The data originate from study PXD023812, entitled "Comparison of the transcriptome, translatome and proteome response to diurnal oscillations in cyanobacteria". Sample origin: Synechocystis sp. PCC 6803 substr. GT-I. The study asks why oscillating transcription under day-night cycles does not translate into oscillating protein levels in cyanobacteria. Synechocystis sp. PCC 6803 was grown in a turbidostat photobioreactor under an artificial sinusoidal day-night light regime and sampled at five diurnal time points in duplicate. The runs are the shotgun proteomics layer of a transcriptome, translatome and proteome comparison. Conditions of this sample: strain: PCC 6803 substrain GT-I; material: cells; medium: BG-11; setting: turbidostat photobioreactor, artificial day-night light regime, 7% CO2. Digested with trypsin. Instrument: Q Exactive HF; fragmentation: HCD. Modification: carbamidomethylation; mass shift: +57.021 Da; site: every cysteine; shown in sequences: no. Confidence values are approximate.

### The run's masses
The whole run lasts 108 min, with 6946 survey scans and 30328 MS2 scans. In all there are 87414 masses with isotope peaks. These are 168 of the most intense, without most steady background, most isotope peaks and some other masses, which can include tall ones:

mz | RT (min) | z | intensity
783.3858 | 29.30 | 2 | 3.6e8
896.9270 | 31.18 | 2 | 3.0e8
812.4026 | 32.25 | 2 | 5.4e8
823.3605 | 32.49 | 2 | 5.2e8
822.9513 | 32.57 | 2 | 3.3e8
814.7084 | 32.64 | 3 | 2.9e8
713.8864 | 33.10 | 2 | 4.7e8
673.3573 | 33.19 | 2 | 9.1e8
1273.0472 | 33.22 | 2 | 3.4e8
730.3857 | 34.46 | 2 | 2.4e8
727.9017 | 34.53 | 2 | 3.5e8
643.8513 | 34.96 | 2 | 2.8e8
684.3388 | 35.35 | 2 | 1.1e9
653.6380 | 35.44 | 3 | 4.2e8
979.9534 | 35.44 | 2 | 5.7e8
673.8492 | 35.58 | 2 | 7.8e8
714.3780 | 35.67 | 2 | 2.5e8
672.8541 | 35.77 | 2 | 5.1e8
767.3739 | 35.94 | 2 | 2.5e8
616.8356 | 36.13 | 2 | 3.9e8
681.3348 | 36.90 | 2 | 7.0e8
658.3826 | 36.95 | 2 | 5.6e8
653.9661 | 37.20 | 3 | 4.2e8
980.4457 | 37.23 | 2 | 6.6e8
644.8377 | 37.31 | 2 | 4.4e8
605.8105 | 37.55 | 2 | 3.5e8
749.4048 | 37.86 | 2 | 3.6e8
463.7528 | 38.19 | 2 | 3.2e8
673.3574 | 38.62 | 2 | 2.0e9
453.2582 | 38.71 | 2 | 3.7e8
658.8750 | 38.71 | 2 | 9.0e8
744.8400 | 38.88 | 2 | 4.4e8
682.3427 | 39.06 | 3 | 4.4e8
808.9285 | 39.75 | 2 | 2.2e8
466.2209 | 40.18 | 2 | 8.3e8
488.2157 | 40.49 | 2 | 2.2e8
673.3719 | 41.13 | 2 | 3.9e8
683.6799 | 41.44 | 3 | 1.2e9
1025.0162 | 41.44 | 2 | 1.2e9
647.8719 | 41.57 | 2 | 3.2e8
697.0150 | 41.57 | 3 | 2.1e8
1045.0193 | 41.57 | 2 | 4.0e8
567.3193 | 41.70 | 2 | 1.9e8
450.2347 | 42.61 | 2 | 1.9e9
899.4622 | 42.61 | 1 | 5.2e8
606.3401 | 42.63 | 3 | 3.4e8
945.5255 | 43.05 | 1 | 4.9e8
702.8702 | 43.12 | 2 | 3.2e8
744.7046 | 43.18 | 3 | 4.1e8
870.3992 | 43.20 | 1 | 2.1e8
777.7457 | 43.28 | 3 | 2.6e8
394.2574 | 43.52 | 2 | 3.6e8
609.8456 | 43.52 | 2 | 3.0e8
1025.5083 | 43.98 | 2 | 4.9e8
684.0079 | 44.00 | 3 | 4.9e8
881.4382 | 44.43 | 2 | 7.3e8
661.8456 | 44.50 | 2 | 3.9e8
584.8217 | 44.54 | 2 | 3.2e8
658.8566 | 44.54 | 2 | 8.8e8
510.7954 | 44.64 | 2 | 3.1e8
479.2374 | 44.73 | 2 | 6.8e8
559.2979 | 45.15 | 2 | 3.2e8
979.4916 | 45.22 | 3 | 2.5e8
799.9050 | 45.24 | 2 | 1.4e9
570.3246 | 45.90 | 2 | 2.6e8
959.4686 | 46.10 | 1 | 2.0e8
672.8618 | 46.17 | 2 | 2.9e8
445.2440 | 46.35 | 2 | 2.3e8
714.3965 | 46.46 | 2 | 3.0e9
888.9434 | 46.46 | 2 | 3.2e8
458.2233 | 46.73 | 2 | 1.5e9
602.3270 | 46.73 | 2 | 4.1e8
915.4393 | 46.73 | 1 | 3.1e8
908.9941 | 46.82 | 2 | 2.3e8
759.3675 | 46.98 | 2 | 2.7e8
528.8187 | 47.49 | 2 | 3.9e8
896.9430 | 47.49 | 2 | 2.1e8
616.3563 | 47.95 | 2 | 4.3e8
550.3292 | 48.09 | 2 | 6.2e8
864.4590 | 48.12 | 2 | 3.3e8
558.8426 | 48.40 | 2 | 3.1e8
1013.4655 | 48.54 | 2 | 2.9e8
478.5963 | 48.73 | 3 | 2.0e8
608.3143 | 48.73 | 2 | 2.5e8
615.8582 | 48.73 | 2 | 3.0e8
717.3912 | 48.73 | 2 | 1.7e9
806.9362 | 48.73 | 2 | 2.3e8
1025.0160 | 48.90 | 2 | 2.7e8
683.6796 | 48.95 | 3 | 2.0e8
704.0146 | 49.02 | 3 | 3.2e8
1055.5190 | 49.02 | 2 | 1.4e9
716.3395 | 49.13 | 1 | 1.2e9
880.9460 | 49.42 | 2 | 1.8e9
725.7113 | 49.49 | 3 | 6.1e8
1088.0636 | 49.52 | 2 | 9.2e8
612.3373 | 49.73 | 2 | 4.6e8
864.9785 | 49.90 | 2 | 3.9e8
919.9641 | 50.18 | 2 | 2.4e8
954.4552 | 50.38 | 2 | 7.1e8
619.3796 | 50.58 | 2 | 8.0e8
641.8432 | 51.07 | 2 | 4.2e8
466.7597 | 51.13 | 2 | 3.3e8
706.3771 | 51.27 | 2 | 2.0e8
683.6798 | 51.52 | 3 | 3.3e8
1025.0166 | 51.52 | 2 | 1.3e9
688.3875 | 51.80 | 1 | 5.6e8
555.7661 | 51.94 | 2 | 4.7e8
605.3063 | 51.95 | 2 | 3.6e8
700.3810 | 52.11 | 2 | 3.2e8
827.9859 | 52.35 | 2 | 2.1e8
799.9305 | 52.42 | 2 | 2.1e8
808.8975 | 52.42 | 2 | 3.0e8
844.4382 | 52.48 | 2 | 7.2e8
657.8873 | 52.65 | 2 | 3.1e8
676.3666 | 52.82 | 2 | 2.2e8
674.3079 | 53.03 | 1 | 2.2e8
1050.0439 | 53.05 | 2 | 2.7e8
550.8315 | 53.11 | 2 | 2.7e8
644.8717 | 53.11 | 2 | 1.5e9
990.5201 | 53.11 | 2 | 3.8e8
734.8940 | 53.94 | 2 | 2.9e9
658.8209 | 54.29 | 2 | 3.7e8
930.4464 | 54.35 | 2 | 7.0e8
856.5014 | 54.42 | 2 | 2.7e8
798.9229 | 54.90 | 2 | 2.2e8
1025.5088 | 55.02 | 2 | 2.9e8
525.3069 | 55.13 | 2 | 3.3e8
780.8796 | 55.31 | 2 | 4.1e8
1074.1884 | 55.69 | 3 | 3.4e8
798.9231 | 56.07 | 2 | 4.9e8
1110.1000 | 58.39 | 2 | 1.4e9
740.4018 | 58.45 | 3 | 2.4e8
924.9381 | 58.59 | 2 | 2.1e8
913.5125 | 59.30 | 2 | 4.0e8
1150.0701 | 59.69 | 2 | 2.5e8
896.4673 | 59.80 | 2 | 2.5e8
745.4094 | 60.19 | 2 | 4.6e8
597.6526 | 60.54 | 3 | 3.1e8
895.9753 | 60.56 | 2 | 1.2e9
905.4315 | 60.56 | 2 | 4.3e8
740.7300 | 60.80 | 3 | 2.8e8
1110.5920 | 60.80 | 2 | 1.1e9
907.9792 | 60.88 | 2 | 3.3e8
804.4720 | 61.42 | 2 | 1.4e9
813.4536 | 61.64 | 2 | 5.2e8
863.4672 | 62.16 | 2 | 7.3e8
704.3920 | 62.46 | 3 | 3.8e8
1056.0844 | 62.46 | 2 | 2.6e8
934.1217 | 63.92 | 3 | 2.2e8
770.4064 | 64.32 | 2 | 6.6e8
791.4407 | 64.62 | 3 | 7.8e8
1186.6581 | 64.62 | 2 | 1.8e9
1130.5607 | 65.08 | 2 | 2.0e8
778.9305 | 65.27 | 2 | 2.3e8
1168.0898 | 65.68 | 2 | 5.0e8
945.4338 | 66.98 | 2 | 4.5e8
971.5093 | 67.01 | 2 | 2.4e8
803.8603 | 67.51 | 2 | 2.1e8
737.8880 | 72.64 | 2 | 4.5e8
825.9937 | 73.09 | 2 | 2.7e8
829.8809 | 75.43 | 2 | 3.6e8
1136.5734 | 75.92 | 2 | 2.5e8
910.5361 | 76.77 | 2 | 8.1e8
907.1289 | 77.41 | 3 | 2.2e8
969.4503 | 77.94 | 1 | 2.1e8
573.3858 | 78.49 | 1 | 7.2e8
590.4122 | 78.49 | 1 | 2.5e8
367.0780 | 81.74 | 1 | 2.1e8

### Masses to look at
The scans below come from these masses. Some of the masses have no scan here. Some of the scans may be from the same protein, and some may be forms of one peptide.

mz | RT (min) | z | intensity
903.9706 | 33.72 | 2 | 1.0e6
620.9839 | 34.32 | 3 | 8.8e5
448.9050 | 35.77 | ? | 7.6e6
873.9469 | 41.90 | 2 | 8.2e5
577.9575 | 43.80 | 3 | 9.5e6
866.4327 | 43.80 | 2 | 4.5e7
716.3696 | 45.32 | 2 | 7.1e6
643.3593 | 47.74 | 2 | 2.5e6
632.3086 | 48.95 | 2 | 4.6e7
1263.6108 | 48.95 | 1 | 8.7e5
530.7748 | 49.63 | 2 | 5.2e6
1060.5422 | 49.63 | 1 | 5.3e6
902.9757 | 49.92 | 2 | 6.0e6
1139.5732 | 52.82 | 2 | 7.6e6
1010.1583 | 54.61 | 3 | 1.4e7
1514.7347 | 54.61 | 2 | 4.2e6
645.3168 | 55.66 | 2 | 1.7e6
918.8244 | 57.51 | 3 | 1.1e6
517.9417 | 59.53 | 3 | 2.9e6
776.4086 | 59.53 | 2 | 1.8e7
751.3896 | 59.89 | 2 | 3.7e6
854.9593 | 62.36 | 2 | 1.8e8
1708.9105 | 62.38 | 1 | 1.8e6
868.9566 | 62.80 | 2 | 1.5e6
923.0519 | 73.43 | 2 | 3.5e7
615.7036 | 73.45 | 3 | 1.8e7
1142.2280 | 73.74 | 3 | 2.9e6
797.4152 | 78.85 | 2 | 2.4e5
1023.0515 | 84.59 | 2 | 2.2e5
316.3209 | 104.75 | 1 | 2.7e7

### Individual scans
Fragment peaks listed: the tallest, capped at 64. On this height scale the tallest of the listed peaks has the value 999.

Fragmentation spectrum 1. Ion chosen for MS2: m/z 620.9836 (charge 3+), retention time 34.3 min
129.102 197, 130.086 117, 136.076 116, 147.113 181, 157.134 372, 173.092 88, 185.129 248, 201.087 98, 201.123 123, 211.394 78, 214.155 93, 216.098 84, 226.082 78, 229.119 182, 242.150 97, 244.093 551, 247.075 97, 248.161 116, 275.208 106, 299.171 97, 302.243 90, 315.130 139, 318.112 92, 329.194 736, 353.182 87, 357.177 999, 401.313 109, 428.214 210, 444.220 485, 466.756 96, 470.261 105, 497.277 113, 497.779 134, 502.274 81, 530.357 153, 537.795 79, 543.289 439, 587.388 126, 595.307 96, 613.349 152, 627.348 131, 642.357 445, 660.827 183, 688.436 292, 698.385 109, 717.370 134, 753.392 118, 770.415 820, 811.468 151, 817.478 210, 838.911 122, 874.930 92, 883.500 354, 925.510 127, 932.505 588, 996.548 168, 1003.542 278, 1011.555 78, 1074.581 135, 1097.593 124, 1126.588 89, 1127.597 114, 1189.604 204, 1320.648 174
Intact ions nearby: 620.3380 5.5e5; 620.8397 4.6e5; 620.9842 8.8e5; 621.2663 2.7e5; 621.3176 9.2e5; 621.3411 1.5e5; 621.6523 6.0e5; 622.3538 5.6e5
Sequence: LANEIMDAAN(deam)ETGAAIKK
How sure: 0.99
Other candidates: none in contention
Protein: Small ribosomal subunit protein uS7 (rpsG, P74229)
Labelled peaks: y1 +K at 147.113, y2 +K at 275.208, y6 at 587.388, y7 +T at 688.436, y8 +E at 817.478, y9 +N(deam) at 932.505, y9++ at 466.756, y10 +A at 1003.542, y10++ at 502.274, y11 +A at 1074.581, y11++ at 537.795, y12 +D at 1189.604, y12++ at 595.307, y13 +M at 1320.648, y13++ at 660.827, y14++ +I at 717.370, y16++ +NE at 838.911, b2 +LA at 185.129, b3 +N at 299.171, b4 +E at 428.214, y1-H2O at 129.102, y1-NH3 at 130.086, a2 at 157.134, ANE internal at 315.130, MDA internal at 318.112, NEI internal at 357.177

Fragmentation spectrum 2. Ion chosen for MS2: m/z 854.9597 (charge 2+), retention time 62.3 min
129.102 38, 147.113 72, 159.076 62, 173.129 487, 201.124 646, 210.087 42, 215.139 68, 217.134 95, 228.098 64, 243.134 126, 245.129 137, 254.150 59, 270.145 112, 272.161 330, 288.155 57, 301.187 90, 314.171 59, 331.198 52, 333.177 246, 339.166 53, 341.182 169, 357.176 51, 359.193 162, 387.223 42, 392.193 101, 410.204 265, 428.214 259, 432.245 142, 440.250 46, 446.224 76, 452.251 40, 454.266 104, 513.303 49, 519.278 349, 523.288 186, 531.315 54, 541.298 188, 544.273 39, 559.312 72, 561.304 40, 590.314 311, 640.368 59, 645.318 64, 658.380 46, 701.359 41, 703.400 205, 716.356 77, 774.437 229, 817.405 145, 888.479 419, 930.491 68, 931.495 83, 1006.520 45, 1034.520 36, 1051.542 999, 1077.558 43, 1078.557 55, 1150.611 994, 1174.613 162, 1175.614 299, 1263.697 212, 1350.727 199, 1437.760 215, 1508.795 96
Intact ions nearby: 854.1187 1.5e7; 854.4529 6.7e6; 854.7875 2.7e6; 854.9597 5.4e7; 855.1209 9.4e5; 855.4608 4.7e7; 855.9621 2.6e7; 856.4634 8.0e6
Sequence: SLASSIVYNALASVGEK
How sure: 0.99
Other candidates: none in contention
Protein: Small ribosomal subunit protein uS7 (rpsG, P74229)
Labelled peaks: y1 +K at 147.113, y3 +GE at 333.177, y4 +V at 432.245, y5 +S at 519.278, y6 +A at 590.314, y7 +L at 703.400, y8 +A at 774.437, y9 +N at 888.479, y10 +Y at 1051.542, y11 +V at 1150.611, y12 +I at 1263.697, y13 +S at 1350.727, y14 +S at 1437.760, y15 +A at 1508.795, b2 +SL at 201.124, b3 +A at 272.161, b4 +S at 359.193, b5 +S at 446.224, b6 +I at 559.312, b7 +V at 658.380, b10 +YNA at 1006.520, y1-H2O at 129.102, y10-NH3 at 1034.520, b3-H2O at 254.150, b4-H2O at 341.182, b5-H2O at 428.214, b6-H2O at 541.298, b7-H2O at 640.368, a2 at 173.129, a4 at 331.198, a6 at 531.315, AS internal at 159.076, SSI-H2O internal at 270.145, SSI internal at 288.155, SSIV internal at 387.223

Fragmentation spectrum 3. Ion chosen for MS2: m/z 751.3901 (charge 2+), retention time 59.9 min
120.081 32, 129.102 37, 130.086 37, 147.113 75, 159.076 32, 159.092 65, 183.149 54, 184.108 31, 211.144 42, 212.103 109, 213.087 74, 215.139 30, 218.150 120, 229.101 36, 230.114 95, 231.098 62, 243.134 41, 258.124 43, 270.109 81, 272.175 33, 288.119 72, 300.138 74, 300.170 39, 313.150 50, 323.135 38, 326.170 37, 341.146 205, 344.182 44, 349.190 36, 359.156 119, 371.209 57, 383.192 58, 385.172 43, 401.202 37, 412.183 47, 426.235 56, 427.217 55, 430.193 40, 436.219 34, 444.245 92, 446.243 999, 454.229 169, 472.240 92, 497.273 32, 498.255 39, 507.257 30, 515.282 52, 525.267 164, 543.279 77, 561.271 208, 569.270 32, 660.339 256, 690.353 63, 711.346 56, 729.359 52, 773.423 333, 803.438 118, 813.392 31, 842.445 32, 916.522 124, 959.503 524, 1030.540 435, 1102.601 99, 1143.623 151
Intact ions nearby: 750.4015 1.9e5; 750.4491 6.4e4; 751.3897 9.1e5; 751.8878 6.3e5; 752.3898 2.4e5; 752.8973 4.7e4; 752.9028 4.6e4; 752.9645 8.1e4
Sequence: AGTELAWLVDPMAK
How sure: 0.99
Other candidates: none in contention
Protein: Sll0007 protein (sll0007, Q55678)
Labelled peaks: y1 +K at 147.113, y2 +A at 218.150, y3 +M at 349.190, y4 +P at 446.243, y5 +D at 561.271, y6 +V at 660.339, y7 +L at 773.423, y8 +W at 959.503, y9 +A at 1030.540, y10 +L at 1143.623, b3 +AGT at 230.114, b4 +E at 359.156, b5 +L at 472.240, b6 +A at 543.279, b7 +W at 729.359, b8 +L at 842.445, y1-H2O at 129.102, y1-NH3 at 130.086, y9-NH3++ at 507.257, b3-H2O at 212.103, b4-H2O at 341.146, b5-H2O at 454.229, b6-H2O at 525.267, b7-H2O at 711.346, a5 at 444.245, a6 at 515.282, GT internal at 159.076, DP internal at 213.087, EL-CO internal at 215.139, PM internal at 229.101, TE internal at 231.098, EL internal at 243.134, AW internal at 258.124, WL-CO internal at 272.175, PMA internal at 300.138, WL internal at 300.170, TEL-H2O internal at 326.170, TEL internal at 344.182, LAW internal at 371.209, Imm-W at 159.092
Probably mixed in: EGTLWILNLSNSR, charge 2, m/z 751.90; its peaks: b3 at 288.119, b4 at 401.202, y6 at 690.353, y7 at 803.438, y8 at 916.522, y9 at 1102.601

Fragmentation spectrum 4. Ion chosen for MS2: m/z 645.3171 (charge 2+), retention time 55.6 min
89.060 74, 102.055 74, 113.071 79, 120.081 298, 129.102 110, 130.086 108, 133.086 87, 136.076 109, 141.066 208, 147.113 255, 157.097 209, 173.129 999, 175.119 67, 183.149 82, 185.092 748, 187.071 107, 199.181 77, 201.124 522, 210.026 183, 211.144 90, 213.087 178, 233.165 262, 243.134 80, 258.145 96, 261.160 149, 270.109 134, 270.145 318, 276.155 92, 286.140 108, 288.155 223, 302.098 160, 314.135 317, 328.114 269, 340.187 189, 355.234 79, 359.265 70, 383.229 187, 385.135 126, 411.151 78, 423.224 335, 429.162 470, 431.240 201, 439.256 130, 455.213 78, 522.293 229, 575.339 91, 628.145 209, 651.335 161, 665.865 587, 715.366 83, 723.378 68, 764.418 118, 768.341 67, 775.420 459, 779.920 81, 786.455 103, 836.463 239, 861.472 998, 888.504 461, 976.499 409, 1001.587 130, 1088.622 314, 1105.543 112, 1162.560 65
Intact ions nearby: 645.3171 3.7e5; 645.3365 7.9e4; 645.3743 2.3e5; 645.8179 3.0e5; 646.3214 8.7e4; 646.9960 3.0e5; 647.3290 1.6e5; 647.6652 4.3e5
Sequence: (+26)-TGEDPLEVFEK
How sure: 0.85
Other candidates: none in contention
Protein: Small ribosomal subunit protein uS7 (rpsG, P74229)
Labelled peaks: y1 +K at 147.113, y2 +E at 276.155, y3 +F at 423.224, y4 +V at 522.293, y5 +E at 651.335, y6 +L at 764.418, y7 +P at 861.472, y7++ at 431.240, y8 +D at 976.499, y9 +E at 1105.543, y10 +G at 1162.560, b2 +(+26)-TG at 185.092, b3 +E at 314.135, b4 +D at 429.162, b7 +PLE at 768.341, y1-H2O at 129.102, y1-NH3 at 130.086, y2-H2O at 258.145, b4-H2O at 411.151, a2 at 157.097, a3 at 286.140, GED internal at 302.098, PLE internal at 340.187, PLEV internal at 439.256, EDPL internal at 455.213, PLEVFE internal at 715.366, Imm-E at 102.055, Imm-F at 120.081

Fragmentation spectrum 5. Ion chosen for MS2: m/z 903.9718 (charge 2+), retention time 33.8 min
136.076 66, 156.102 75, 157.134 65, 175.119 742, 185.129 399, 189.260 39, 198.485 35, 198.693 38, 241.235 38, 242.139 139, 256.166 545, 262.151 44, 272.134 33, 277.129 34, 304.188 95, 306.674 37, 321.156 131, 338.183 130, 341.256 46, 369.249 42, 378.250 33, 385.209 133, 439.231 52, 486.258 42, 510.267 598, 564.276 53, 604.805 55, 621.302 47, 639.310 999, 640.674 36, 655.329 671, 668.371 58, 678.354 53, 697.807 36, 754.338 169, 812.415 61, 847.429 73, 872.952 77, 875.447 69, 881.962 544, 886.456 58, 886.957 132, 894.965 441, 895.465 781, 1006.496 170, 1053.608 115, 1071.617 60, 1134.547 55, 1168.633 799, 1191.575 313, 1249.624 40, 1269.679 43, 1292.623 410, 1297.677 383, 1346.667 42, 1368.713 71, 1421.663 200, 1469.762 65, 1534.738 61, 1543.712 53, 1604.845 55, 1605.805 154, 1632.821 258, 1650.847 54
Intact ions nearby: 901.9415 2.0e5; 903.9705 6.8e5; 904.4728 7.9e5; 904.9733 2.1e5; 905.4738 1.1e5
Sequence: IAALETGQLRDEATYR
How sure: 0.99
Other candidates: none in contention
Protein: Slr1160 protein (slr1160, P74233)
Labelled peaks: y1 +R at 175.119, y2 +Y at 338.183, y3 +T at 439.231, y4 +A at 510.267, y5 +E at 639.310, y6 +D at 754.338, y10++ at 604.805, y11++ +T at 655.329, y15++ at 847.429, b2 +IA at 185.129, b3 +A at 256.166, b4 +L at 369.249, b10 at 1053.608, b11 +D at 1168.633, b12 +E at 1297.677, b13 +A at 1368.713, b14 +T at 1469.762, b15 +Y at 1632.821, y2-NH3 at 321.156, y5-H2O at 621.302, y8-NH3 at 1006.496, y9-NH3 at 1134.547, y10-NH3 at 1191.575, y11-NH3 at 1292.623, y12-NH3 at 1421.663, y13-NH3 at 1534.738, a2 at 157.134, a4 at 341.256, a12 at 1269.679, p-H2O++ at 894.965, p-NH3++ at 895.465, RD internal at 272.134, AALE internal at 385.209, Imm-Y at 136.076

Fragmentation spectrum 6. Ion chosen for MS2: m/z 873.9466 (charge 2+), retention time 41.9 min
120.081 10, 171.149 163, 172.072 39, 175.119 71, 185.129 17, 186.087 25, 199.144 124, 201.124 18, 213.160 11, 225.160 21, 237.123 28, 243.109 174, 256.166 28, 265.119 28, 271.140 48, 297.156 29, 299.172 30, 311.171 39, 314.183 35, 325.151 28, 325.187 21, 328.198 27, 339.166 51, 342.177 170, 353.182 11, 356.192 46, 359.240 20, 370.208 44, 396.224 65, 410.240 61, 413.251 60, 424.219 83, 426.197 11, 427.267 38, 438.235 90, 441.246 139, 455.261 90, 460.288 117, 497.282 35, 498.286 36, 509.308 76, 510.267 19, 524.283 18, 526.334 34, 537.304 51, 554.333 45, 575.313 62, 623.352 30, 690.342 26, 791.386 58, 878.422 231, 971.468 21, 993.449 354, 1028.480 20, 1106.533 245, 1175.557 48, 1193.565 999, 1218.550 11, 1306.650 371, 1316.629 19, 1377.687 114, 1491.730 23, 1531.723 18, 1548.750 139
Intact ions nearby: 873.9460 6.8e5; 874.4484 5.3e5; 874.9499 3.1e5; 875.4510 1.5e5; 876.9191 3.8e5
Sequence: VVGNAISLDSTDDTALR
How sure: 0.99
Other candidates: none in contention
Protein: Sll0493 protein (sll0493, Q55496)
Labelled peaks: y1 +R at 175.119, y3 +AL at 359.240, y4 +T at 460.288, y5 +D at 575.313, y6 +D at 690.342, y7 +T at 791.386, y8 +S at 878.422, y9 +D at 993.449, y10 +L at 1106.533, y11 +S at 1193.565, y12 +I at 1306.650, y13 +A at 1377.687, y14 +N at 1491.730, y15 +G at 1548.750, b2 +VV at 199.144, b3 +G at 256.166, b4 +N at 370.208, b5 +A at 441.246, b6 +I at 554.333, y11-H2O at 1175.557, y15-NH3 at 1531.723, b4-NH3 at 353.182, b5-NH3 at 424.219, b6-NH3 at 537.304, b7-H2O at 623.352, a2 at 171.149, a5 at 413.251, a6 at 526.334, GN internal at 172.072, AI internal at 185.129, NA internal at 186.087, IS internal at 201.124, GNA internal at 243.109, VGN internal at 271.140, NAI internal at 299.172, VGNA internal at 342.177, GNAI internal at 356.192

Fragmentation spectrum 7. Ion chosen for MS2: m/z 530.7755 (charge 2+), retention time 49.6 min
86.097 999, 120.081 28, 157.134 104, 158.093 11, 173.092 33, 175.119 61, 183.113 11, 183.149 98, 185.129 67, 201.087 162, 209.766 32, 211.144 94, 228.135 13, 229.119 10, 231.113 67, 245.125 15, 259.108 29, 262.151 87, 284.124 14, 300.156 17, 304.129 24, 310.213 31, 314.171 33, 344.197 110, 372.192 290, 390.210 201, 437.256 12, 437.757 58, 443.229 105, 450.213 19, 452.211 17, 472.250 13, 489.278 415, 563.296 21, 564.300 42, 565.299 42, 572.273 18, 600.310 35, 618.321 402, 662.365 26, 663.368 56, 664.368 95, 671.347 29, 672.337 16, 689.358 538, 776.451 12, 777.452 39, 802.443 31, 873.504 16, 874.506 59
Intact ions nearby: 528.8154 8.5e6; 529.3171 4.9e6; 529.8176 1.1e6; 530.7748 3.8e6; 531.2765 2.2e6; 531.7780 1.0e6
Sequence: (pyro)-QFIAEVQSR
How sure: 0.99
Other candidates: none in contention
Protein: Thylakoid protein sll1769 (sll1769, P73628)
Labelled peaks: y1 +R at 175.119, y2 +S at 262.151, y3 +Q at 390.210, y4 +V at 489.278, y5 +E at 618.321, y6 +A at 689.358, y7 +I at 802.443, b2 +(pyro)-QF at 259.108, b3 +I at 372.192, b4 +A at 443.229, b5 +E at 572.273, b6 +V at 671.347, y1-NH3 at 158.093, y2-NH3 at 245.125, y4-NH3 at 472.250, y5-H2O at 600.310, y6-NH3 at 672.337, a2 at 231.113, a3 at 344.197, IA-CO internal at 157.134, AE-CO internal at 173.092, IA internal at 185.129, AE internal at 201.087, VQ internal at 228.135, EV internal at 229.119, AEV internal at 300.156, IAE internal at 314.171, Imm-L/I at 86.097, Imm-F at 120.081

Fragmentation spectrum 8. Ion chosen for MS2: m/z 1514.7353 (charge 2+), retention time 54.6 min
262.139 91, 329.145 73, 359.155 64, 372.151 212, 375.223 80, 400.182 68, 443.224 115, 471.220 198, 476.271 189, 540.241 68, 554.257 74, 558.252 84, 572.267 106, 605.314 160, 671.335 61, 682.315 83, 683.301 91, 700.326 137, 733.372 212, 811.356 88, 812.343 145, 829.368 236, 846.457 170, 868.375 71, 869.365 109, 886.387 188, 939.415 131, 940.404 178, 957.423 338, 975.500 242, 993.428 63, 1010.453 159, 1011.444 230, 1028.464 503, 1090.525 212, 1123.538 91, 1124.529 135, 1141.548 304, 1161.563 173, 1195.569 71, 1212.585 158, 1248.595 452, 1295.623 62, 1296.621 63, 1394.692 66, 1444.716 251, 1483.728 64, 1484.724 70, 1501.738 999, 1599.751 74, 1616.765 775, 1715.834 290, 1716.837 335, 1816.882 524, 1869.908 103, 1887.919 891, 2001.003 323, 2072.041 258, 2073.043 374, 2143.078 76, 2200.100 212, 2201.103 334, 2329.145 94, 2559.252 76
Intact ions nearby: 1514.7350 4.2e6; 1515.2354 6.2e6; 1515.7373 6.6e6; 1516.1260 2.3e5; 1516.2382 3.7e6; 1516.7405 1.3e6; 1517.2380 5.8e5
Sequence: AANDVTQEGAAIATVDGPVSADELQETLDK
How sure: 0.99
Other candidates: none in contention
Protein: Thylakoid protein sll1769 (sll1769, P73628)
Labelled peaks: y2 +DK at 262.139, y3 +L at 375.223, y4 +T at 476.271, y5 +E at 605.314, y6 +Q at 733.372, y7 +L at 846.457, y8 +E at 975.500, y9 +D at 1090.525, y10 +A at 1161.563, y11 +S at 1248.595, y13 +PV at 1444.716, y14 +G at 1501.738, y15 +D at 1616.765, y16 +V at 1715.834, y17 +T at 1816.882, y18 +A at 1887.919, y19 +I at 2001.003, y20 +A at 2072.041, y21 +A at 2143.078, y22 +G at 2200.100, y23 +E at 2329.145, b4 at 372.151, b5 +V at 471.220, b6 +T at 572.267, b7 +Q at 700.326, b8 +E at 829.368, b9 +G at 886.387, b10 +A at 957.423, b11 +A at 1028.464, b12 +I at 1141.548, b13 +A at 1212.585, y14-H2O at 1483.728, y14-NH3 at 1484.724, y15-NH3 at 1599.751, y18-H2O at 1869.908, b6-H2O at 554.257, b7-H2O at 682.315, b7-NH3 at 683.301, b8-H2O at 811.356, b8-NH3 at 812.343, b9-H2O at 868.375, b9-NH3 at 869.365, b10-H2O at 939.415, b10-NH3 at 940.404, b11-H2O at 1010.453, b11-NH3 at 1011.444, b12-H2O at 1123.538, b12-NH3 at 1124.529, b13-NH3 at 1195.569, b14-H2O at 1295.623, b15-H2O at 1394.692, a5 at 443.224, NDV internal at 329.145, TQE internal at 359.155, ANDV internal at 400.182, b14-H2O isotope at 1296.621, y16 isotope at 1716.837, y20 isotope at 2073.043, y22 isotope at 2201.103

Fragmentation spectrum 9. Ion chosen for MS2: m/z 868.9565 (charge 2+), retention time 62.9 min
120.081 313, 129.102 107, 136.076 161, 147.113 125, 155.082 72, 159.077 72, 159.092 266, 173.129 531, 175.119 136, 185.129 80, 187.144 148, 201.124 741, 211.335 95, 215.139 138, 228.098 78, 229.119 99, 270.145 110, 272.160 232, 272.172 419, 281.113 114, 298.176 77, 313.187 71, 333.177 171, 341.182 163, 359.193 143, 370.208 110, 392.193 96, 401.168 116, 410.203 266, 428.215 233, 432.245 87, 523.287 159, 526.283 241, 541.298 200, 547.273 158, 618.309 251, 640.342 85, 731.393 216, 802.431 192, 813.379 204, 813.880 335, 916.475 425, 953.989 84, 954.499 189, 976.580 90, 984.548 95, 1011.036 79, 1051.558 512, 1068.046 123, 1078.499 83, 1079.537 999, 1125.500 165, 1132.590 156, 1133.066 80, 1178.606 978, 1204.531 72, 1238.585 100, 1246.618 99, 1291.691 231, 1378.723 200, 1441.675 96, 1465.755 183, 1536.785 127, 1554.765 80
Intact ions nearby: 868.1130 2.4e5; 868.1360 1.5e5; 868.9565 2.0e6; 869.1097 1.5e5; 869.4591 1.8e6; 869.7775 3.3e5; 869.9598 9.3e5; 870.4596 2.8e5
Compared with scan 2, the neutral mass is about 27.99 Da heavier. Recurring here: scan 2's b2, b3, b4, y1, y3 and y4. Shifted by that mass: scan 2's y5 to 547.273, y6 to 618.309, y7 to 731.393, y8 to 802.431, y9 to 916.475.
Sequence: SLASSIVYNALAS(fo)VGEK
How sure: 0.90
Other candidates: none in contention
Protein: Small ribosomal subunit protein uS7 (rpsG, P74229)
Labelled peaks: y1 +K at 147.113, y3 +GE at 333.177, y4 +V at 432.245, y5 +S(fo) at 547.273, y6 +A at 618.309, y7 +L at 731.393, y8 +A at 802.431, y9 +N at 916.475, y10 +Y at 1079.537, y11 +V at 1178.606, y12 +I at 1291.691, y13 +S at 1378.723, y14 +S at 1465.755, y15 +A at 1536.785, b2 +SL at 201.124, b3 +A at 272.160, b4 +S at 359.193, y1-H2O at 129.102, b4-H2O at 341.182, b5-H2O at 428.215, b6-H2O at 541.298, a2 at 173.129, AS internal at 159.077, LA internal at 185.129, NALA internal at 370.208, S(fo)VGE internal at 401.168, Imm-Y at 136.076

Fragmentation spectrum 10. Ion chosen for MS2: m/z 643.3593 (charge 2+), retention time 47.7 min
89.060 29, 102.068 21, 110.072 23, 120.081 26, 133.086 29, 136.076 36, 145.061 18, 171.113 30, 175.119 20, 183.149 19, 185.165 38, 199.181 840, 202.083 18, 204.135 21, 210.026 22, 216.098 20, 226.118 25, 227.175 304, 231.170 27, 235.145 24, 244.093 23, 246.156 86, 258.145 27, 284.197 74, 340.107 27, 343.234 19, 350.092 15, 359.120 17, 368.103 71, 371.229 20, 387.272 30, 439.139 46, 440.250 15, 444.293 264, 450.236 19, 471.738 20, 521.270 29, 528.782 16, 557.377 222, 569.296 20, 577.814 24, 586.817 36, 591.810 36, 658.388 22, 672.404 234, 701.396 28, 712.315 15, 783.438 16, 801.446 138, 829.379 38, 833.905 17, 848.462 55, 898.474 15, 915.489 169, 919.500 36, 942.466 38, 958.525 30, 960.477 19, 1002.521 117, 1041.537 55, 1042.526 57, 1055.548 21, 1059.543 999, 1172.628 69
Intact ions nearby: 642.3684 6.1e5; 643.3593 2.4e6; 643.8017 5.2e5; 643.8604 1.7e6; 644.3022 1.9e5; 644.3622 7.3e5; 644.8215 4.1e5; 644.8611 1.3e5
Sequence: LLGSNEDIGRLV
How sure: 0.99
Other candidates: none in contention
Protein: Sll0493 protein (sll0493, Q55496)
Labelled peaks: y2 +LV at 231.170, y3 +R at 387.272, y4 +G at 444.293, y5 +I at 557.377, y6 +D at 672.404, y7 +E at 801.446, y8 +N at 915.489, y9 +S at 1002.521, y10 +G at 1059.543, y11 +L at 1172.628, y11++ at 586.817, b2 +LL at 227.175, b3 +G at 284.197, b4 +S at 371.229, b10 at 1055.548, y7-H2O at 783.438, y10-H2O at 1041.537, y10-NH3 at 1042.526, y10-H2O++ at 521.270, y11-H2O++ at 577.814, b7-NH3 at 712.315, a2 at 199.181, a4 at 343.234, GS internal at 145.061, LG internal at 171.113, SN internal at 202.083, NE-CO internal at 216.098, NE internal at 244.093, LGS internal at 258.145, NED internal at 359.120

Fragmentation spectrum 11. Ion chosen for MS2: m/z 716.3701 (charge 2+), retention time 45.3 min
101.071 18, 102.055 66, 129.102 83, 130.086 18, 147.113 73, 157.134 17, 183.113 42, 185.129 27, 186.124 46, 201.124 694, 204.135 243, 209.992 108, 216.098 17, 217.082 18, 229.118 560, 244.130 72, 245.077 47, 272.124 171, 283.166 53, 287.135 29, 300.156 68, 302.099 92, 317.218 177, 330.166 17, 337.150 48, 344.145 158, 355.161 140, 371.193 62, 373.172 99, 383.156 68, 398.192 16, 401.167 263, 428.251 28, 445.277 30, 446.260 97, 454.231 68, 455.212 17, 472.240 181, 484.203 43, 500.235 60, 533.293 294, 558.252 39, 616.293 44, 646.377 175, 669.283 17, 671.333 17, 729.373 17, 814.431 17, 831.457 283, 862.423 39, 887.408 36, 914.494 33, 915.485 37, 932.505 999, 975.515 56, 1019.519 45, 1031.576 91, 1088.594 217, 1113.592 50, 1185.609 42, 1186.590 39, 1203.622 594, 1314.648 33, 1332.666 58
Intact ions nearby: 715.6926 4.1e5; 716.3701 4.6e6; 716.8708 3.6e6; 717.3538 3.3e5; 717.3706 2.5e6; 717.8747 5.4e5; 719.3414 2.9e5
Sequence: VEDGVTNALSELGK
How sure: 0.99
Other candidates: none in contention
Protein: Thylakoid protein sll1769 (sll1769, P73628)
Labelled peaks: y1 +K at 147.113, y2 +G at 204.135, y3 +L at 317.218, y4 +E at 446.260, y5 +S at 533.293, y6 +L at 646.377, y8 +NA at 831.457, y9 +T at 932.505, y10 +V at 1031.576, y11 +G at 1088.594, y12 +D at 1203.622, y13 +E at 1332.666, b2 +VE at 229.118, b3 +D at 344.145, b4 +G at 401.167, b5 +V at 500.235, y1-H2O at 129.102, y1-NH3 at 130.086, y2-H2O at 186.124, y4-H2O at 428.251, y8-NH3 at 814.431, y9-H2O at 914.494, y9-NH3 at 915.485, y12-H2O at 1185.609, y12-NH3 at 1186.590, y13-H2O at 1314.648, b4-H2O at 383.156, a2 at 201.124, a4 at 373.172, a5 at 472.240, AL-CO internal at 157.134, AL internal at 185.129, TN internal at 216.098, SE internal at 217.082, ED internal at 245.077, DGV internal at 272.124, TNA internal at 287.135, ELG internal at 300.156, EDG internal at 302.099, LSE internal at 330.166, Imm-E at 102.055

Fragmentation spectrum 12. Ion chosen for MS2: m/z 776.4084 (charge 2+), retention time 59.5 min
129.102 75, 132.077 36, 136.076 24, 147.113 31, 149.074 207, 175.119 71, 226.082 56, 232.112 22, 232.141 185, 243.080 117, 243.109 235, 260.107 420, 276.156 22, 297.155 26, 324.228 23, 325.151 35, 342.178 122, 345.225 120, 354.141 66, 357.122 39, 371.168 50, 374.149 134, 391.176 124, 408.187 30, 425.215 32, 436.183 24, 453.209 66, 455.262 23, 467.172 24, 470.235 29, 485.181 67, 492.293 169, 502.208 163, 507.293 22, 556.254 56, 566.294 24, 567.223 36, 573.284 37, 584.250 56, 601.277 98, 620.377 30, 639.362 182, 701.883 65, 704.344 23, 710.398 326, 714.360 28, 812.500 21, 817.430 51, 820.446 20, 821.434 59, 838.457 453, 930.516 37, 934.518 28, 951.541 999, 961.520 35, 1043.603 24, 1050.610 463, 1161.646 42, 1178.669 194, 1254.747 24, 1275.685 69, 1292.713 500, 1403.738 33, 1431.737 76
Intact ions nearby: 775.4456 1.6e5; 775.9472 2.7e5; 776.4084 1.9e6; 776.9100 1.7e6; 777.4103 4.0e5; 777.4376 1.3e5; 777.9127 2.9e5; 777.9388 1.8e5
Sequence: MQNQVLQAFFLGR
How sure: 0.99
Other candidates: none in contention
Protein: Thylakoid protein sll1769 (sll1769, P73628)
Labelled peaks: y1 +R at 175.119, y2 +G at 232.141, y3 +L at 345.225, y4 +F at 492.293, y5 +F at 639.362, y6 +A at 710.398, y7 +Q at 838.457, y8 +L at 951.541, y9 +V at 1050.610, y10 +Q at 1178.669, y11 +N at 1292.713, b2 +MQ at 260.107, b3 +N at 374.149, b4 +Q at 502.208, b5 +V at 601.277, b6 +L at 714.360, y7-NH3 at 821.434, y8-NH3 at 934.518, y10-NH3 at 1161.646, y11-NH3 at 1275.685, y12-NH3 at 1403.738, b2-NH3 at 243.080, b3-NH3 at 357.122, b4-NH3 at 485.181, b5-NH3 at 584.250, a2 at 232.112, a5 at 573.284, QN internal at 243.109, NQV internal at 342.178, QNQ internal at 371.168, NQVL internal at 455.262, QNQV internal at 470.235

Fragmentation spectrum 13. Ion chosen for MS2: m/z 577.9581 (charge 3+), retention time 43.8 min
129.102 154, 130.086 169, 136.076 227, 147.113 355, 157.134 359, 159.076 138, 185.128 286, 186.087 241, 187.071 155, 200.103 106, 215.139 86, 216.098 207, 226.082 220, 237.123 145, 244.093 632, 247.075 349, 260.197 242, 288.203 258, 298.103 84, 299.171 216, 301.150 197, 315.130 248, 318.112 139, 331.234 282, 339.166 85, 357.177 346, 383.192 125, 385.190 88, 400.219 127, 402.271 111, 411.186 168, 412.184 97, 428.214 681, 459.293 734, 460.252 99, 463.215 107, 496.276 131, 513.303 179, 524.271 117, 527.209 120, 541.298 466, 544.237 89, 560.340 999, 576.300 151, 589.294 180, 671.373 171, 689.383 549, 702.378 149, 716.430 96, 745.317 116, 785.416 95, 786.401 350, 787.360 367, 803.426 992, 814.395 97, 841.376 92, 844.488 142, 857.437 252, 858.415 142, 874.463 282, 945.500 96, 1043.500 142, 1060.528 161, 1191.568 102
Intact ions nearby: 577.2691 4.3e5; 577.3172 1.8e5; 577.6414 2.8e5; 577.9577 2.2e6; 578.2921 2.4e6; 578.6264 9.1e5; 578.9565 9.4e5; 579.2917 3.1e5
Against scan 1, the neutral mass is about 129.08 Da lighter. The peaks in common include that scan's b2, b3, b4 and y1. Moved by the same mass: that scan's y9 to 803.426 (y8 here), y10 to 874.463 (y9 here), y11 to 945.500 (y10 here), y12 to 1060.528 (y11 here), y13 to 1191.568 (y12 here).
Sequence: LANEIMDAANETGAAIK
How sure: 0.99
Other candidates: none in contention
Protein: Small ribosomal subunit protein uS7 (rpsG, P74229)
Labelled peaks: y1 +K at 147.113, y2 +I at 260.197, y3 +A at 331.234, y4 +A at 402.271, y5 +G at 459.293, y6 +T at 560.340, y7 +E at 689.383, y8 +N at 803.426, y9 +A at 874.463, y10 +A at 945.500, y11 +D at 1060.528, y12 +M at 1191.568, b2 +LA at 185.128, b3 +N at 299.171, b4 +E at 428.214, b5 +I at 541.298, b7 +MD at 787.360, y1-H2O at 129.102, y1-NH3 at 130.086, y7-H2O at 671.373, y8-H2O at 785.416, y8-NH3 at 786.401, y9-NH3 at 857.437, b4-NH3 at 411.186, b5-NH3 at 524.271, b8-NH3 at 841.376, a2 at 157.134, a4 at 400.219, a5 at 513.303, TG internal at 159.076, AN internal at 186.087, DA internal at 187.071, GAA internal at 200.103, NE-CO internal at 216.098, NE-H2O internal at 226.082, NE internal at 244.093, MD internal at 247.075, TGAA internal at 301.150, ANE internal at 315.130, MDA internal at 318.112, NEI-H2O internal at 339.166, NEI internal at 357.177

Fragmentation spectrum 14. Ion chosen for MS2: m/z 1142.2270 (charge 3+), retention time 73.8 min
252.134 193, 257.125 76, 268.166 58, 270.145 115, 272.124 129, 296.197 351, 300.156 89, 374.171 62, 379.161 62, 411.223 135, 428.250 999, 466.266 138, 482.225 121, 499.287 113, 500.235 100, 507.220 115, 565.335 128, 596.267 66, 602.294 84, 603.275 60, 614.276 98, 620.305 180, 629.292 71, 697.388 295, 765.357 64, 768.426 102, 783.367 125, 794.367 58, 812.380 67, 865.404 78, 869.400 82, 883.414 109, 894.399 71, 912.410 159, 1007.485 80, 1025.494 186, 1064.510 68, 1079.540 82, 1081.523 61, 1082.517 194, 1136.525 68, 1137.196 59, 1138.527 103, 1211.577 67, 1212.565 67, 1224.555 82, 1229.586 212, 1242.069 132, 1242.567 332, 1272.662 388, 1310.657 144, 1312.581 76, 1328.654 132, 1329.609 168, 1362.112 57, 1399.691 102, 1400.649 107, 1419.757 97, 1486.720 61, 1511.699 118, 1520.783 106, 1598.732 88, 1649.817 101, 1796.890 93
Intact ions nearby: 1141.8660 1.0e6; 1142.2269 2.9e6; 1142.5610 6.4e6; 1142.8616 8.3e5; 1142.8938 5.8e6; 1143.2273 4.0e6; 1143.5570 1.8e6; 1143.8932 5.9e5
Sequence: SYQQLYELGFVASPFEGPTPTGTN(deam)AAPTAPVVN
How sure: 0.80
Other candidates: SYQQLYELGFVASPFEGPTPTGTNAAPTAPVVN with an M+1 precursor [0.10]
The 1 Da shift has two readings: isotope or deamidation.
Protein: Slr1160 protein (slr1160, P74233)
Labelled peaks, assuming the first: y4 at 428.250, y5 +A at 499.287, y7 +PT at 697.388, y8 +A at 768.426, y14 at 1310.657, b3 +SYQ at 379.161, b4 +Q at 507.220, b5 +L at 620.305, b6 +Y at 783.367, b7 +E at 912.410, b8 +L at 1025.494, b9 +G at 1082.517, b10 +F at 1229.586, b11 +V at 1328.654, b12 +A at 1399.691, b13 +S at 1486.720, y4-NH3 at 411.223, b5-H2O at 602.294, b5-NH3 at 603.275, b6-H2O at 765.357, b7-H2O at 894.399, b8-H2O at 1007.485, b9-H2O at 1064.510, b10-H2O at 1211.577, b10-NH3 at 1212.565, APT-H2O internal at 252.134, QQ internal at 257.125, APV internal at 268.166, APT internal at 270.145, PVV internal at 296.197, ELG internal at 300.156, PFE internal at 374.171, PTAPV internal at 466.266, PTAPVV internal at 565.335, PFEGPT internal at 629.292

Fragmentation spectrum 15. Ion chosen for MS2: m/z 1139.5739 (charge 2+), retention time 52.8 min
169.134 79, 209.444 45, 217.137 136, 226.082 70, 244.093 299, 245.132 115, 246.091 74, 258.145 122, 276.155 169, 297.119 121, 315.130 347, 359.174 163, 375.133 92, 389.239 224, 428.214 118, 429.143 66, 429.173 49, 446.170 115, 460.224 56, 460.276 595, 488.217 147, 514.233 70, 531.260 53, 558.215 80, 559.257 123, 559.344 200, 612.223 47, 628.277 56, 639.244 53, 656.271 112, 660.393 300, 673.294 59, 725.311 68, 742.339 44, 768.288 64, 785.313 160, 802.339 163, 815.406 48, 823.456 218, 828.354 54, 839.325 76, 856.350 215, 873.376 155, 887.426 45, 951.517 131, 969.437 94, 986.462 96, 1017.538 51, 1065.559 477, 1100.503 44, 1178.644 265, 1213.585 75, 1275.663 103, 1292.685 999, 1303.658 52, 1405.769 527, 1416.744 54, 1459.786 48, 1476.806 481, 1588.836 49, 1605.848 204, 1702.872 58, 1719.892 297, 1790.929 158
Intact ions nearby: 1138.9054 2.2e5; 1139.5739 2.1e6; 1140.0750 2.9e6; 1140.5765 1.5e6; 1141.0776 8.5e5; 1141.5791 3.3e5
Sequence: LMNEANEAINLNQYTVALEK
How sure: 0.99
Other candidates: none in contention
Protein: Slr1160 protein (slr1160, P74233)
Labelled peaks: y2 +EK at 276.155, y3 +L at 389.239, y4 +A at 460.276, y5 +V at 559.344, y6 +T at 660.393, y7 +Y at 823.456, y8 +Q at 951.517, y9 +N at 1065.559, y10 +L at 1178.644, y11 +N at 1292.685, y12 +I at 1405.769, y13 +A at 1476.806, y14 +E at 1605.848, y15 +N at 1719.892, y16 +A at 1790.929, b2 +LM at 245.132, b3 +N at 359.174, b4 +E at 488.217, b5 +A at 559.257, b6 +N at 673.294, b7 +E at 802.339, b8 +A at 873.376, b9 +I at 986.462, b10 +N at 1100.503, b11 +L at 1213.585, y2-H2O at 258.145, y11-NH3 at 1275.663, y13-NH3 at 1459.786, y15-NH3 at 1702.872, b6-NH3 at 656.271, b7-NH3 at 785.313, b8-NH3 at 856.350, b9-NH3 at 969.437, a2 at 217.137, a4 at 460.224, a5 at 531.260, NE-H2O internal at 226.082, NE internal at 244.093, MN internal at 246.091, NEA-H2O internal at 297.119, NEA internal at 315.130, MNE internal at 375.133, NEAI internal at 428.214, NEAN internal at 429.173, MNEA internal at 446.170

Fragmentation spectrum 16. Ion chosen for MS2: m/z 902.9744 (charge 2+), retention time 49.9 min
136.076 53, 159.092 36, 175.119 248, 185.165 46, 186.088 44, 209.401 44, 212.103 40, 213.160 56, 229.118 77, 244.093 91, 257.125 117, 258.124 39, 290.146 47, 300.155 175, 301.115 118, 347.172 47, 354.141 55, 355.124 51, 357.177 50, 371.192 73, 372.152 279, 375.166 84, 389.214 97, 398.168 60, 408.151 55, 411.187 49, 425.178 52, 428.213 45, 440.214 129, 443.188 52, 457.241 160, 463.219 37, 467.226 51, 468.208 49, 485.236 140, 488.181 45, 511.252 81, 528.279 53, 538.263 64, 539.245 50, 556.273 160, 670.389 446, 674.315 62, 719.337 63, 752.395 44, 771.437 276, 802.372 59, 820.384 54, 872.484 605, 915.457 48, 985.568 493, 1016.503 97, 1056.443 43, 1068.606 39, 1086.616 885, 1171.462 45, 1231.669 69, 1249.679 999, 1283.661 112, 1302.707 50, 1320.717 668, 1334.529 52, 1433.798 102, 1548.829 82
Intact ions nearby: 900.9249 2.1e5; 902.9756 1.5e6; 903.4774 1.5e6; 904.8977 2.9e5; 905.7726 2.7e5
Sequence: AGQDLAYTLTTPAIVDR
How sure: 0.99
Other candidates: none in contention
Protein: Sll0493 protein (sll0493, Q55496)
Labelled peaks: y1 +R at 175.119, y2 +D at 290.146, y3 +V at 389.214, y6 +PAI at 670.389, y7 +T at 771.437, y8 +T at 872.484, y9 +L at 985.568, y10 +T at 1086.616, y11 +Y at 1249.679, y12 +A at 1320.717, y13 +L at 1433.798, y14 +D at 1548.829, b3 +AGQ at 257.125, b4 +D at 372.152, b5 +L at 485.236, b6 +A at 556.273, b7 +Y at 719.337, b8 +T at 820.384, y10-H2O at 1068.606, y11-H2O at 1231.669, y12-H2O at 1302.707, b4-H2O at 354.141, b4-NH3 at 355.124, b5-H2O at 467.226, b5-NH3 at 468.208, b6-H2O at 538.263, b6-NH3 at 539.245, b8-H2O at 802.372, b9-H2O at 915.457, b10-H2O at 1016.503, a5 at 457.241, a6 at 528.279, IV-CO internal at 185.165, GQ internal at 186.088, IV internal at 213.160, DL internal at 229.118, QD internal at 244.093, DLA internal at 300.155, GQD internal at 301.115, QDL internal at 357.177, TTPA internal at 371.192, QDLA internal at 428.213, DLAY internal at 463.219, Imm-Y at 136.076

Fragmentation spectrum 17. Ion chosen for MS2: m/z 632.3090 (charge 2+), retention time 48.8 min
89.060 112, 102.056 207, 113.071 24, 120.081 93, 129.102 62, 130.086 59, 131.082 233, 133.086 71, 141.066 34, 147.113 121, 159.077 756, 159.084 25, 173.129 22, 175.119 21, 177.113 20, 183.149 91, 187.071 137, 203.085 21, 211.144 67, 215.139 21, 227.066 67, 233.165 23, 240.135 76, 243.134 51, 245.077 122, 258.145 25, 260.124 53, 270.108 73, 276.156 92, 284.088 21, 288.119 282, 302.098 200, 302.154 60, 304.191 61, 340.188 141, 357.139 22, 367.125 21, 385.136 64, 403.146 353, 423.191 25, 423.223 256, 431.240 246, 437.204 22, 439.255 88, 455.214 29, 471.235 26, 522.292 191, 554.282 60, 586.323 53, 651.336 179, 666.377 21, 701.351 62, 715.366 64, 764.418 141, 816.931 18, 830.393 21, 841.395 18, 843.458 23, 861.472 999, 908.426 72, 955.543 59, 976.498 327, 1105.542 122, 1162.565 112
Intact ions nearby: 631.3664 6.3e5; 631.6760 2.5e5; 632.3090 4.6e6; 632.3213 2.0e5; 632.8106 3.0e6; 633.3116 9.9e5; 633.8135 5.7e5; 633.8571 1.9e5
Compared with scan 4, this peptide measures about 26.02 Da lighter. The peaks in common include scan 4's y4, y5, y6, y7, y7++, y8, y9 and y10. Shifted by that mass: that scan's b2 to 159.077, b3 to 288.119, b4 to 403.146.
Sequence: TGEDPLEVFEK
How sure: 0.99
Other candidates: none in contention
Protein: Small ribosomal subunit protein uS7 (rpsG, P74229)
Labelled peaks: y1 +K at 147.113, y2 +E at 276.156, y3 +F at 423.223, y4 +V at 522.292, y5 +E at 651.336, y6 +L at 764.418, y7 +P at 861.472, y7++ at 431.240, y8 +D at 976.498, y9 +E at 1105.542, y10 +G at 1162.565, b2 +TG at 159.077, b3 +E at 288.119, b4 +D at 403.146, b8 at 841.395, y1-H2O at 129.102, y1-NH3 at 130.086, y2-H2O at 258.145, y7-H2O at 843.458, b2-H2O at 141.066, b3-H2O at 270.108, b4-H2O at 385.136, a2 at 131.082, a3 at 260.124, PL-CO internal at 183.149, GE internal at 187.071, PL internal at 211.144, LE-CO internal at 215.139, ED-H2O internal at 227.066, LE internal at 243.134, ED internal at 245.077, GED-H2O internal at 284.088, GED internal at 302.098, PLE internal at 340.188, PLEV internal at 439.255, EDPL internal at 455.214, PLEVF internal at 586.323, PLEVFE internal at 715.366, Imm-E at 102.056, Imm-F at 120.081

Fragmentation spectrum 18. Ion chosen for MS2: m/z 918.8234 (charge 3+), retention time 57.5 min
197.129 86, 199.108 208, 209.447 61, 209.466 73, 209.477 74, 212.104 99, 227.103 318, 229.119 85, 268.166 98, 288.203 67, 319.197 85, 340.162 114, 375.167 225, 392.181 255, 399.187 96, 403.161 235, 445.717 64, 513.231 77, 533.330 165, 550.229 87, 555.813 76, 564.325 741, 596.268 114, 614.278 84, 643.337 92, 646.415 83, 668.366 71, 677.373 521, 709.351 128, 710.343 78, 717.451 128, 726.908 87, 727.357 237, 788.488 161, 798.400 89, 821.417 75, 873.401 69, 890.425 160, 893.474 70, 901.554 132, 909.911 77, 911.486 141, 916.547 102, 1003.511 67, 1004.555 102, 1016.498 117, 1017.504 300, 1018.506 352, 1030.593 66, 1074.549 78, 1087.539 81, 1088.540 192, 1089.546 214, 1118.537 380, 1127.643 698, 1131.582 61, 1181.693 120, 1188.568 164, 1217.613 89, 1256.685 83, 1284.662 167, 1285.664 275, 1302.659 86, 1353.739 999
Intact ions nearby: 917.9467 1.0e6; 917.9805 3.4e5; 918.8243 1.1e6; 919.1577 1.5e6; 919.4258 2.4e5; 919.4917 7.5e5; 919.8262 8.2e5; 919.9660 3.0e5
Sequence: AIPTAENTIYLDVPEPNQAAITLATK
How sure: 0.99
Other candidates: none in contention
Protein: Sll1469 protein (sll1469, P73419)
Labelled peaks: y3 +ATK at 319.197, y5 +TL at 533.330, y6 +I at 646.415, y7 +A at 717.451, y8 +A at 788.488, y9 +Q at 916.547, y10 +N at 1030.593, y11 +P at 1127.643, y11++ at 564.325, y12 +E at 1256.685, y13 +P at 1353.739, y13++ at 677.373, y14++ +V at 726.908, y24++ at 1285.664, b8 at 798.400, b9 +I at 911.486, b10 +Y at 1074.549, b12 +LD at 1302.659, y11-NH3++ at 555.813, y13-H2O++ at 668.366, b9-H2O at 893.474, VP internal at 197.129, PT internal at 199.108, PN internal at 212.104, PE internal at 227.103, LD internal at 229.119, PNQ internal at 340.162, YLD internal at 392.181, PTAE internal at 399.187, PTAEN internal at 513.231, PTAENT internal at 614.278

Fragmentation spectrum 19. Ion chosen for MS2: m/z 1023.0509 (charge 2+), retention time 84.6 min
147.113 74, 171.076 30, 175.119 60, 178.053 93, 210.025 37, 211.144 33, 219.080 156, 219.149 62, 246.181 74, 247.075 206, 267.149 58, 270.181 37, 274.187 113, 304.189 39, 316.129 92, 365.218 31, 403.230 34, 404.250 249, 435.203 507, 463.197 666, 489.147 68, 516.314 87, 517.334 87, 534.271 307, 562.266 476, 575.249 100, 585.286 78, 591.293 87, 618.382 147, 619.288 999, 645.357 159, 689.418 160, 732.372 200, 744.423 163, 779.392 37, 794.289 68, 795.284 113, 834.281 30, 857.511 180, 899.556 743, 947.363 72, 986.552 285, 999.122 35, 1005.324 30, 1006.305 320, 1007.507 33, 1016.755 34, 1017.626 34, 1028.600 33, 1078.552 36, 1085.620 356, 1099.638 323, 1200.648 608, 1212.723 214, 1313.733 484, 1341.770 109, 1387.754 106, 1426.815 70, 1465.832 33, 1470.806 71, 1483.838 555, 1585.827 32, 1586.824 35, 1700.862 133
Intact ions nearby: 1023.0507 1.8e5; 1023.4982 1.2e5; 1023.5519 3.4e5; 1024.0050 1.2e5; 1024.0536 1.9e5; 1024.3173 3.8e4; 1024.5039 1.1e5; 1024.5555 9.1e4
Sequence: (pyro)-QGFFVGLLDGEPIATISAVK
How sure: 0.99
Other candidates: none in contention
Protein: Sll1469 protein (sll1469, P73419)
Labelled peaks: y1 +K at 147.113, y2 +V at 246.181, y4 +SA at 404.250, y5 +I at 517.334, y6 +T at 618.382, y7 +A at 689.418, y9 +PI at 899.556, y10 +E at 1028.600, y11 +G at 1085.620, y12 +D at 1200.648, y13 +L at 1313.733, y14 +L at 1426.815, y15 +G at 1483.838, b3 +(pyro)-QGF at 316.129, b4 +F at 463.197, b5 +V at 562.266, b6 +G at 619.288, b7 +L at 732.372, y15-H2O at 1465.832, a4 at 435.203, a5 at 534.271, a6 at 591.293, PI internal at 211.144, VGL internal at 270.181
Probably mixed in: DMVDDEELLELVELEVR, charge 2, m/z 1023.50; its peaks: y1 at 175.119, b2 at 247.075, y2 at 274.187, y3 at 403.230, y4 at 516.314, y5 at 645.357, y6 at 744.423, b7 at 834.281, y7 at 857.511, b8 at 947.363, y8 at 986.552, y9 at 1099.638, y10 at 1212.723, y11 at 1341.770, y12 at 1470.806, y13 at 1585.827, y14 at 1700.862

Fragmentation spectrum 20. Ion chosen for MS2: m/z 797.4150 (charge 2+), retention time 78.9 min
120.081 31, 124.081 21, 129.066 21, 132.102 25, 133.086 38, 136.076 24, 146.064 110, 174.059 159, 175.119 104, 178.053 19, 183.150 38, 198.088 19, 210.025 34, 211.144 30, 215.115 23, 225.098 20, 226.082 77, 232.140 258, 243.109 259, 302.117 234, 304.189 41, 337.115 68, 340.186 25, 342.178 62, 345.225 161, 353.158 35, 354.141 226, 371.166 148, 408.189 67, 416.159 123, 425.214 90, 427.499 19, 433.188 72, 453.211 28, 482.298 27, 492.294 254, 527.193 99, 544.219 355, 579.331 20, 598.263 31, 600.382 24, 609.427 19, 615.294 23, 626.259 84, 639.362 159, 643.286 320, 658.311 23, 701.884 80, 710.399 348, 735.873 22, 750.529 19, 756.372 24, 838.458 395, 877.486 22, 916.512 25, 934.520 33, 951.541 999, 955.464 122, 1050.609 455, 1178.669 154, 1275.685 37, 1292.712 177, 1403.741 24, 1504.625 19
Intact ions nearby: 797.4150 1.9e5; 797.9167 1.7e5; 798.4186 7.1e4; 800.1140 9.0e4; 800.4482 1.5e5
Compared with scan 12, this peptide measures about 42.01 Da heavier. Shared peaks include scan 12's y4, y5, y6, y7, y8, y9, y10 and y11. Moved by the same mass: that scan's b2 to 302.117, b3 to 416.159, b4 to 544.219, b5 to 643.286, b6 to 756.372.
Sequence: (ac)-MQNQVLQAFFLGR
How sure: 0.99
Other candidates: none in contention
Protein: Thylakoid protein sll1769 (sll1769, P73628)
Labelled peaks: y1 +R at 175.119, y2 +G at 232.140, y3 +L at 345.225, y4 +F at 492.294, y5 +F at 639.362, y6 +A at 710.399, y7 +Q at 838.458, y8 +L at 951.541, y9 +V at 1050.609, y10 +Q at 1178.669, y11 +N at 1292.712, b1 +(ac)-M at 174.059, b2 +Q at 302.117, b3 +N at 416.159, b4 +Q at 544.219, b5 +V at 643.286, b6 +L at 756.372, b8 +QA at 955.464, y2-NH3 at 215.115, y8-NH3 at 934.520, y11-NH3 at 1275.685, y12-NH3 at 1403.741, b4-NH3 at 527.193, b5-NH3 at 626.259, a1 at 146.064, a5 at 615.294, QN internal at 243.109, NQV internal at 342.178, QNQ internal at 371.166, Imm-F at 120.081

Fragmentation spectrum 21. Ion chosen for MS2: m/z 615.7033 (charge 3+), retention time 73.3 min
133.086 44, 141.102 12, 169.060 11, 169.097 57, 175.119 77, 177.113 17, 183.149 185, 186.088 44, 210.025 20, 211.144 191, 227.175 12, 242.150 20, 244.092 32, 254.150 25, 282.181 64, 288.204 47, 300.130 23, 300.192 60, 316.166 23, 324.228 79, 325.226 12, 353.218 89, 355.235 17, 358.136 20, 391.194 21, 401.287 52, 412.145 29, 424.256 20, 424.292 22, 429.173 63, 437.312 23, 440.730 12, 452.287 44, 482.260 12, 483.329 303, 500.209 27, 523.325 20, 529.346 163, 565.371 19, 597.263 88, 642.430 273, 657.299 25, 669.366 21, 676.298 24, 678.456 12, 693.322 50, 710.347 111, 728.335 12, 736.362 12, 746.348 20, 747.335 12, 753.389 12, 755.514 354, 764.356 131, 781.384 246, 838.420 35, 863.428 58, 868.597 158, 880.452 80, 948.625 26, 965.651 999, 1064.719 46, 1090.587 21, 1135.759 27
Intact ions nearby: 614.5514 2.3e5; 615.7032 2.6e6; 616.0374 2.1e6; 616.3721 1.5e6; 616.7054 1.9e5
Sequence: ANNEPALAVPLLLQIIR
How sure: 0.99
Other candidates: none in contention
Protein: Slr1160 protein (slr1160, P74233)
Labelled peaks: y1 +R at 175.119, y2 +I at 288.204, y3 +I at 401.287, y4 +Q at 529.346, y5 +L at 642.430, y6 +L at 755.514, y7 +L at 868.597, y8 +P at 965.651, y8++ at 483.329, y9 +V at 1064.719, y10 +A at 1135.759, b2 +AN at 186.088, b3 +N at 300.130, b4 +E at 429.173, b6 +PA at 597.263, b7 +L at 710.347, b8 +A at 781.384, b9 +V at 880.452, b11 +PL at 1090.587, y8-NH3 at 948.625, b2-NH3 at 169.060, b4-NH3 at 412.145, b7-NH3 at 693.322, b8-NH3 at 764.356, b9-NH3 at 863.428, a8 at 753.389, PA-CO internal at 141.102, PA internal at 169.097, PL-CO internal at 183.149, PL internal at 211.144, LL internal at 227.175, LQ internal at 242.150, NE internal at 244.092, PAL internal at 282.181, PLL internal at 324.228, PALA internal at 353.218, LLQ internal at 355.235, NNE internal at 358.136, PLLL internal at 437.312, PALAV internal at 452.287, PLLLQ internal at 565.371, PLLLQI internal at 678.456

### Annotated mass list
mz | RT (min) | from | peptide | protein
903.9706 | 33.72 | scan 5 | IAALETGQLRDEATYR | Slr1160 protein (P74233)
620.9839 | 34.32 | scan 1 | LANEIMDAAN(deam)ETGAAIKK | rpsG
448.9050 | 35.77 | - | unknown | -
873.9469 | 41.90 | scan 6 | VVGNAISLDSTDDTALR | Sll0493 protein (Q55496)
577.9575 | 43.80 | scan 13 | LANEIMDAANETGAAIK | rpsG
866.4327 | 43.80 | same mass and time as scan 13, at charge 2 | LANEIMDAANETGAAIK | rpsG
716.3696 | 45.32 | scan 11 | VEDGVTNALSELGK | sll1769
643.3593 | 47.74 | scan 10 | LLGSNEDIGRLV | Sll0493 protein (Q55496)
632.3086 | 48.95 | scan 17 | TGEDPLEVFEK | rpsG
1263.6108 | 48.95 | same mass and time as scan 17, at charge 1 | TGEDPLEVFEK | rpsG
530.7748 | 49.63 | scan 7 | (pyro)-QFIAEVQSR | sll1769
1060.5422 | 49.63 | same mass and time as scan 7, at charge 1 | (pyro)-QFIAEVQSR | sll1769
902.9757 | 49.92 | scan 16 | AGQDLAYTLTTPAIVDR | Sll0493 protein (Q55496)
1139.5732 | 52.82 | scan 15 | LMNEANEAINLNQYTVALEK | Slr1160 protein (P74233)
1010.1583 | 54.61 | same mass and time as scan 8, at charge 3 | AANDVTQEGAAIATVDGPVSADELQETLDK | sll1769
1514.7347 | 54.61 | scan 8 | AANDVTQEGAAIATVDGPVSADELQETLDK | sll1769
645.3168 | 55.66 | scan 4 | (+26)-TGEDPLEVFEK | rpsG
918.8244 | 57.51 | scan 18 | AIPTAENTIYLDVPEPNQAAITLATK | Sll1469 protein (P73419)
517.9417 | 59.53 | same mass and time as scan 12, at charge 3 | MQNQVLQAFFLGR | sll1769
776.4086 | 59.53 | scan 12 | MQNQVLQAFFLGR | sll1769
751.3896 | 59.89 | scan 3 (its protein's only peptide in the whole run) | AGTELAWLVDPMAK | Sll0007 protein (Q55678) (rests on one peptide)
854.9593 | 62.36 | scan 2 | SLASSIVYNALASVGEK | rpsG
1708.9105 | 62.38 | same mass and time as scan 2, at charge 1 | SLASSIVYNALASVGEK | rpsG
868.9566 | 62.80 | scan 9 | SLASSIVYNALAS(fo)VGEK | rpsG
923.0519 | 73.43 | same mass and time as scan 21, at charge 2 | ANNEPALAVPLLLQIIR | Slr1160 protein (P74233)
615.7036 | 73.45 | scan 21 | ANNEPALAVPLLLQIIR | Slr1160 protein (P74233)
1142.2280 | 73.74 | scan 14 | SYQQLYELGFVASPFEGPTPTGTN(deam)AAPTAPVVN (uncertain) | Slr1160 protein (P74233)
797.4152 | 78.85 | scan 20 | (ac)-MQNQVLQAFFLGR | sll1769
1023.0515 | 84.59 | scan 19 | (pyro)-QGFFVGLLDGEPIATISAVK | Sll1469 protein (P73419)
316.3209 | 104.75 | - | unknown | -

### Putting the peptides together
- Scans 1, 2, 4, 9, 13 and 17: 4 peptides of Small ribosomal subunit protein uS7 (rpsG, P74229). These scans cover residues 37-64 and 120-137 of its 156 residues.
- Scans 5, 14, 15 and 21: 4 peptides of Slr1160 protein (slr1160, P74233). These scans cover residues 68-87, 122-137, 144-160 and 172-204 of its 204 residues.
- Scans 6, 10 and 16: 3 peptides of Sll0493 protein (sll0493, Q55496). These scans cover residues 58-74, 138-154 and 217-228 of its 228 residues.
- Scans 7, 8, 11, 12 and 20: 4 peptides of Thylakoid protein sll1769 (sll1769, P73628). These scans cover residues 1-13, 23-36 and 47-85 of its 105 residues.
- Scans 18 and 19: 2 peptides of Sll1469 protein (sll1469, P73419). These scans cover residues 45-64 and 226-251 of its 285 residues.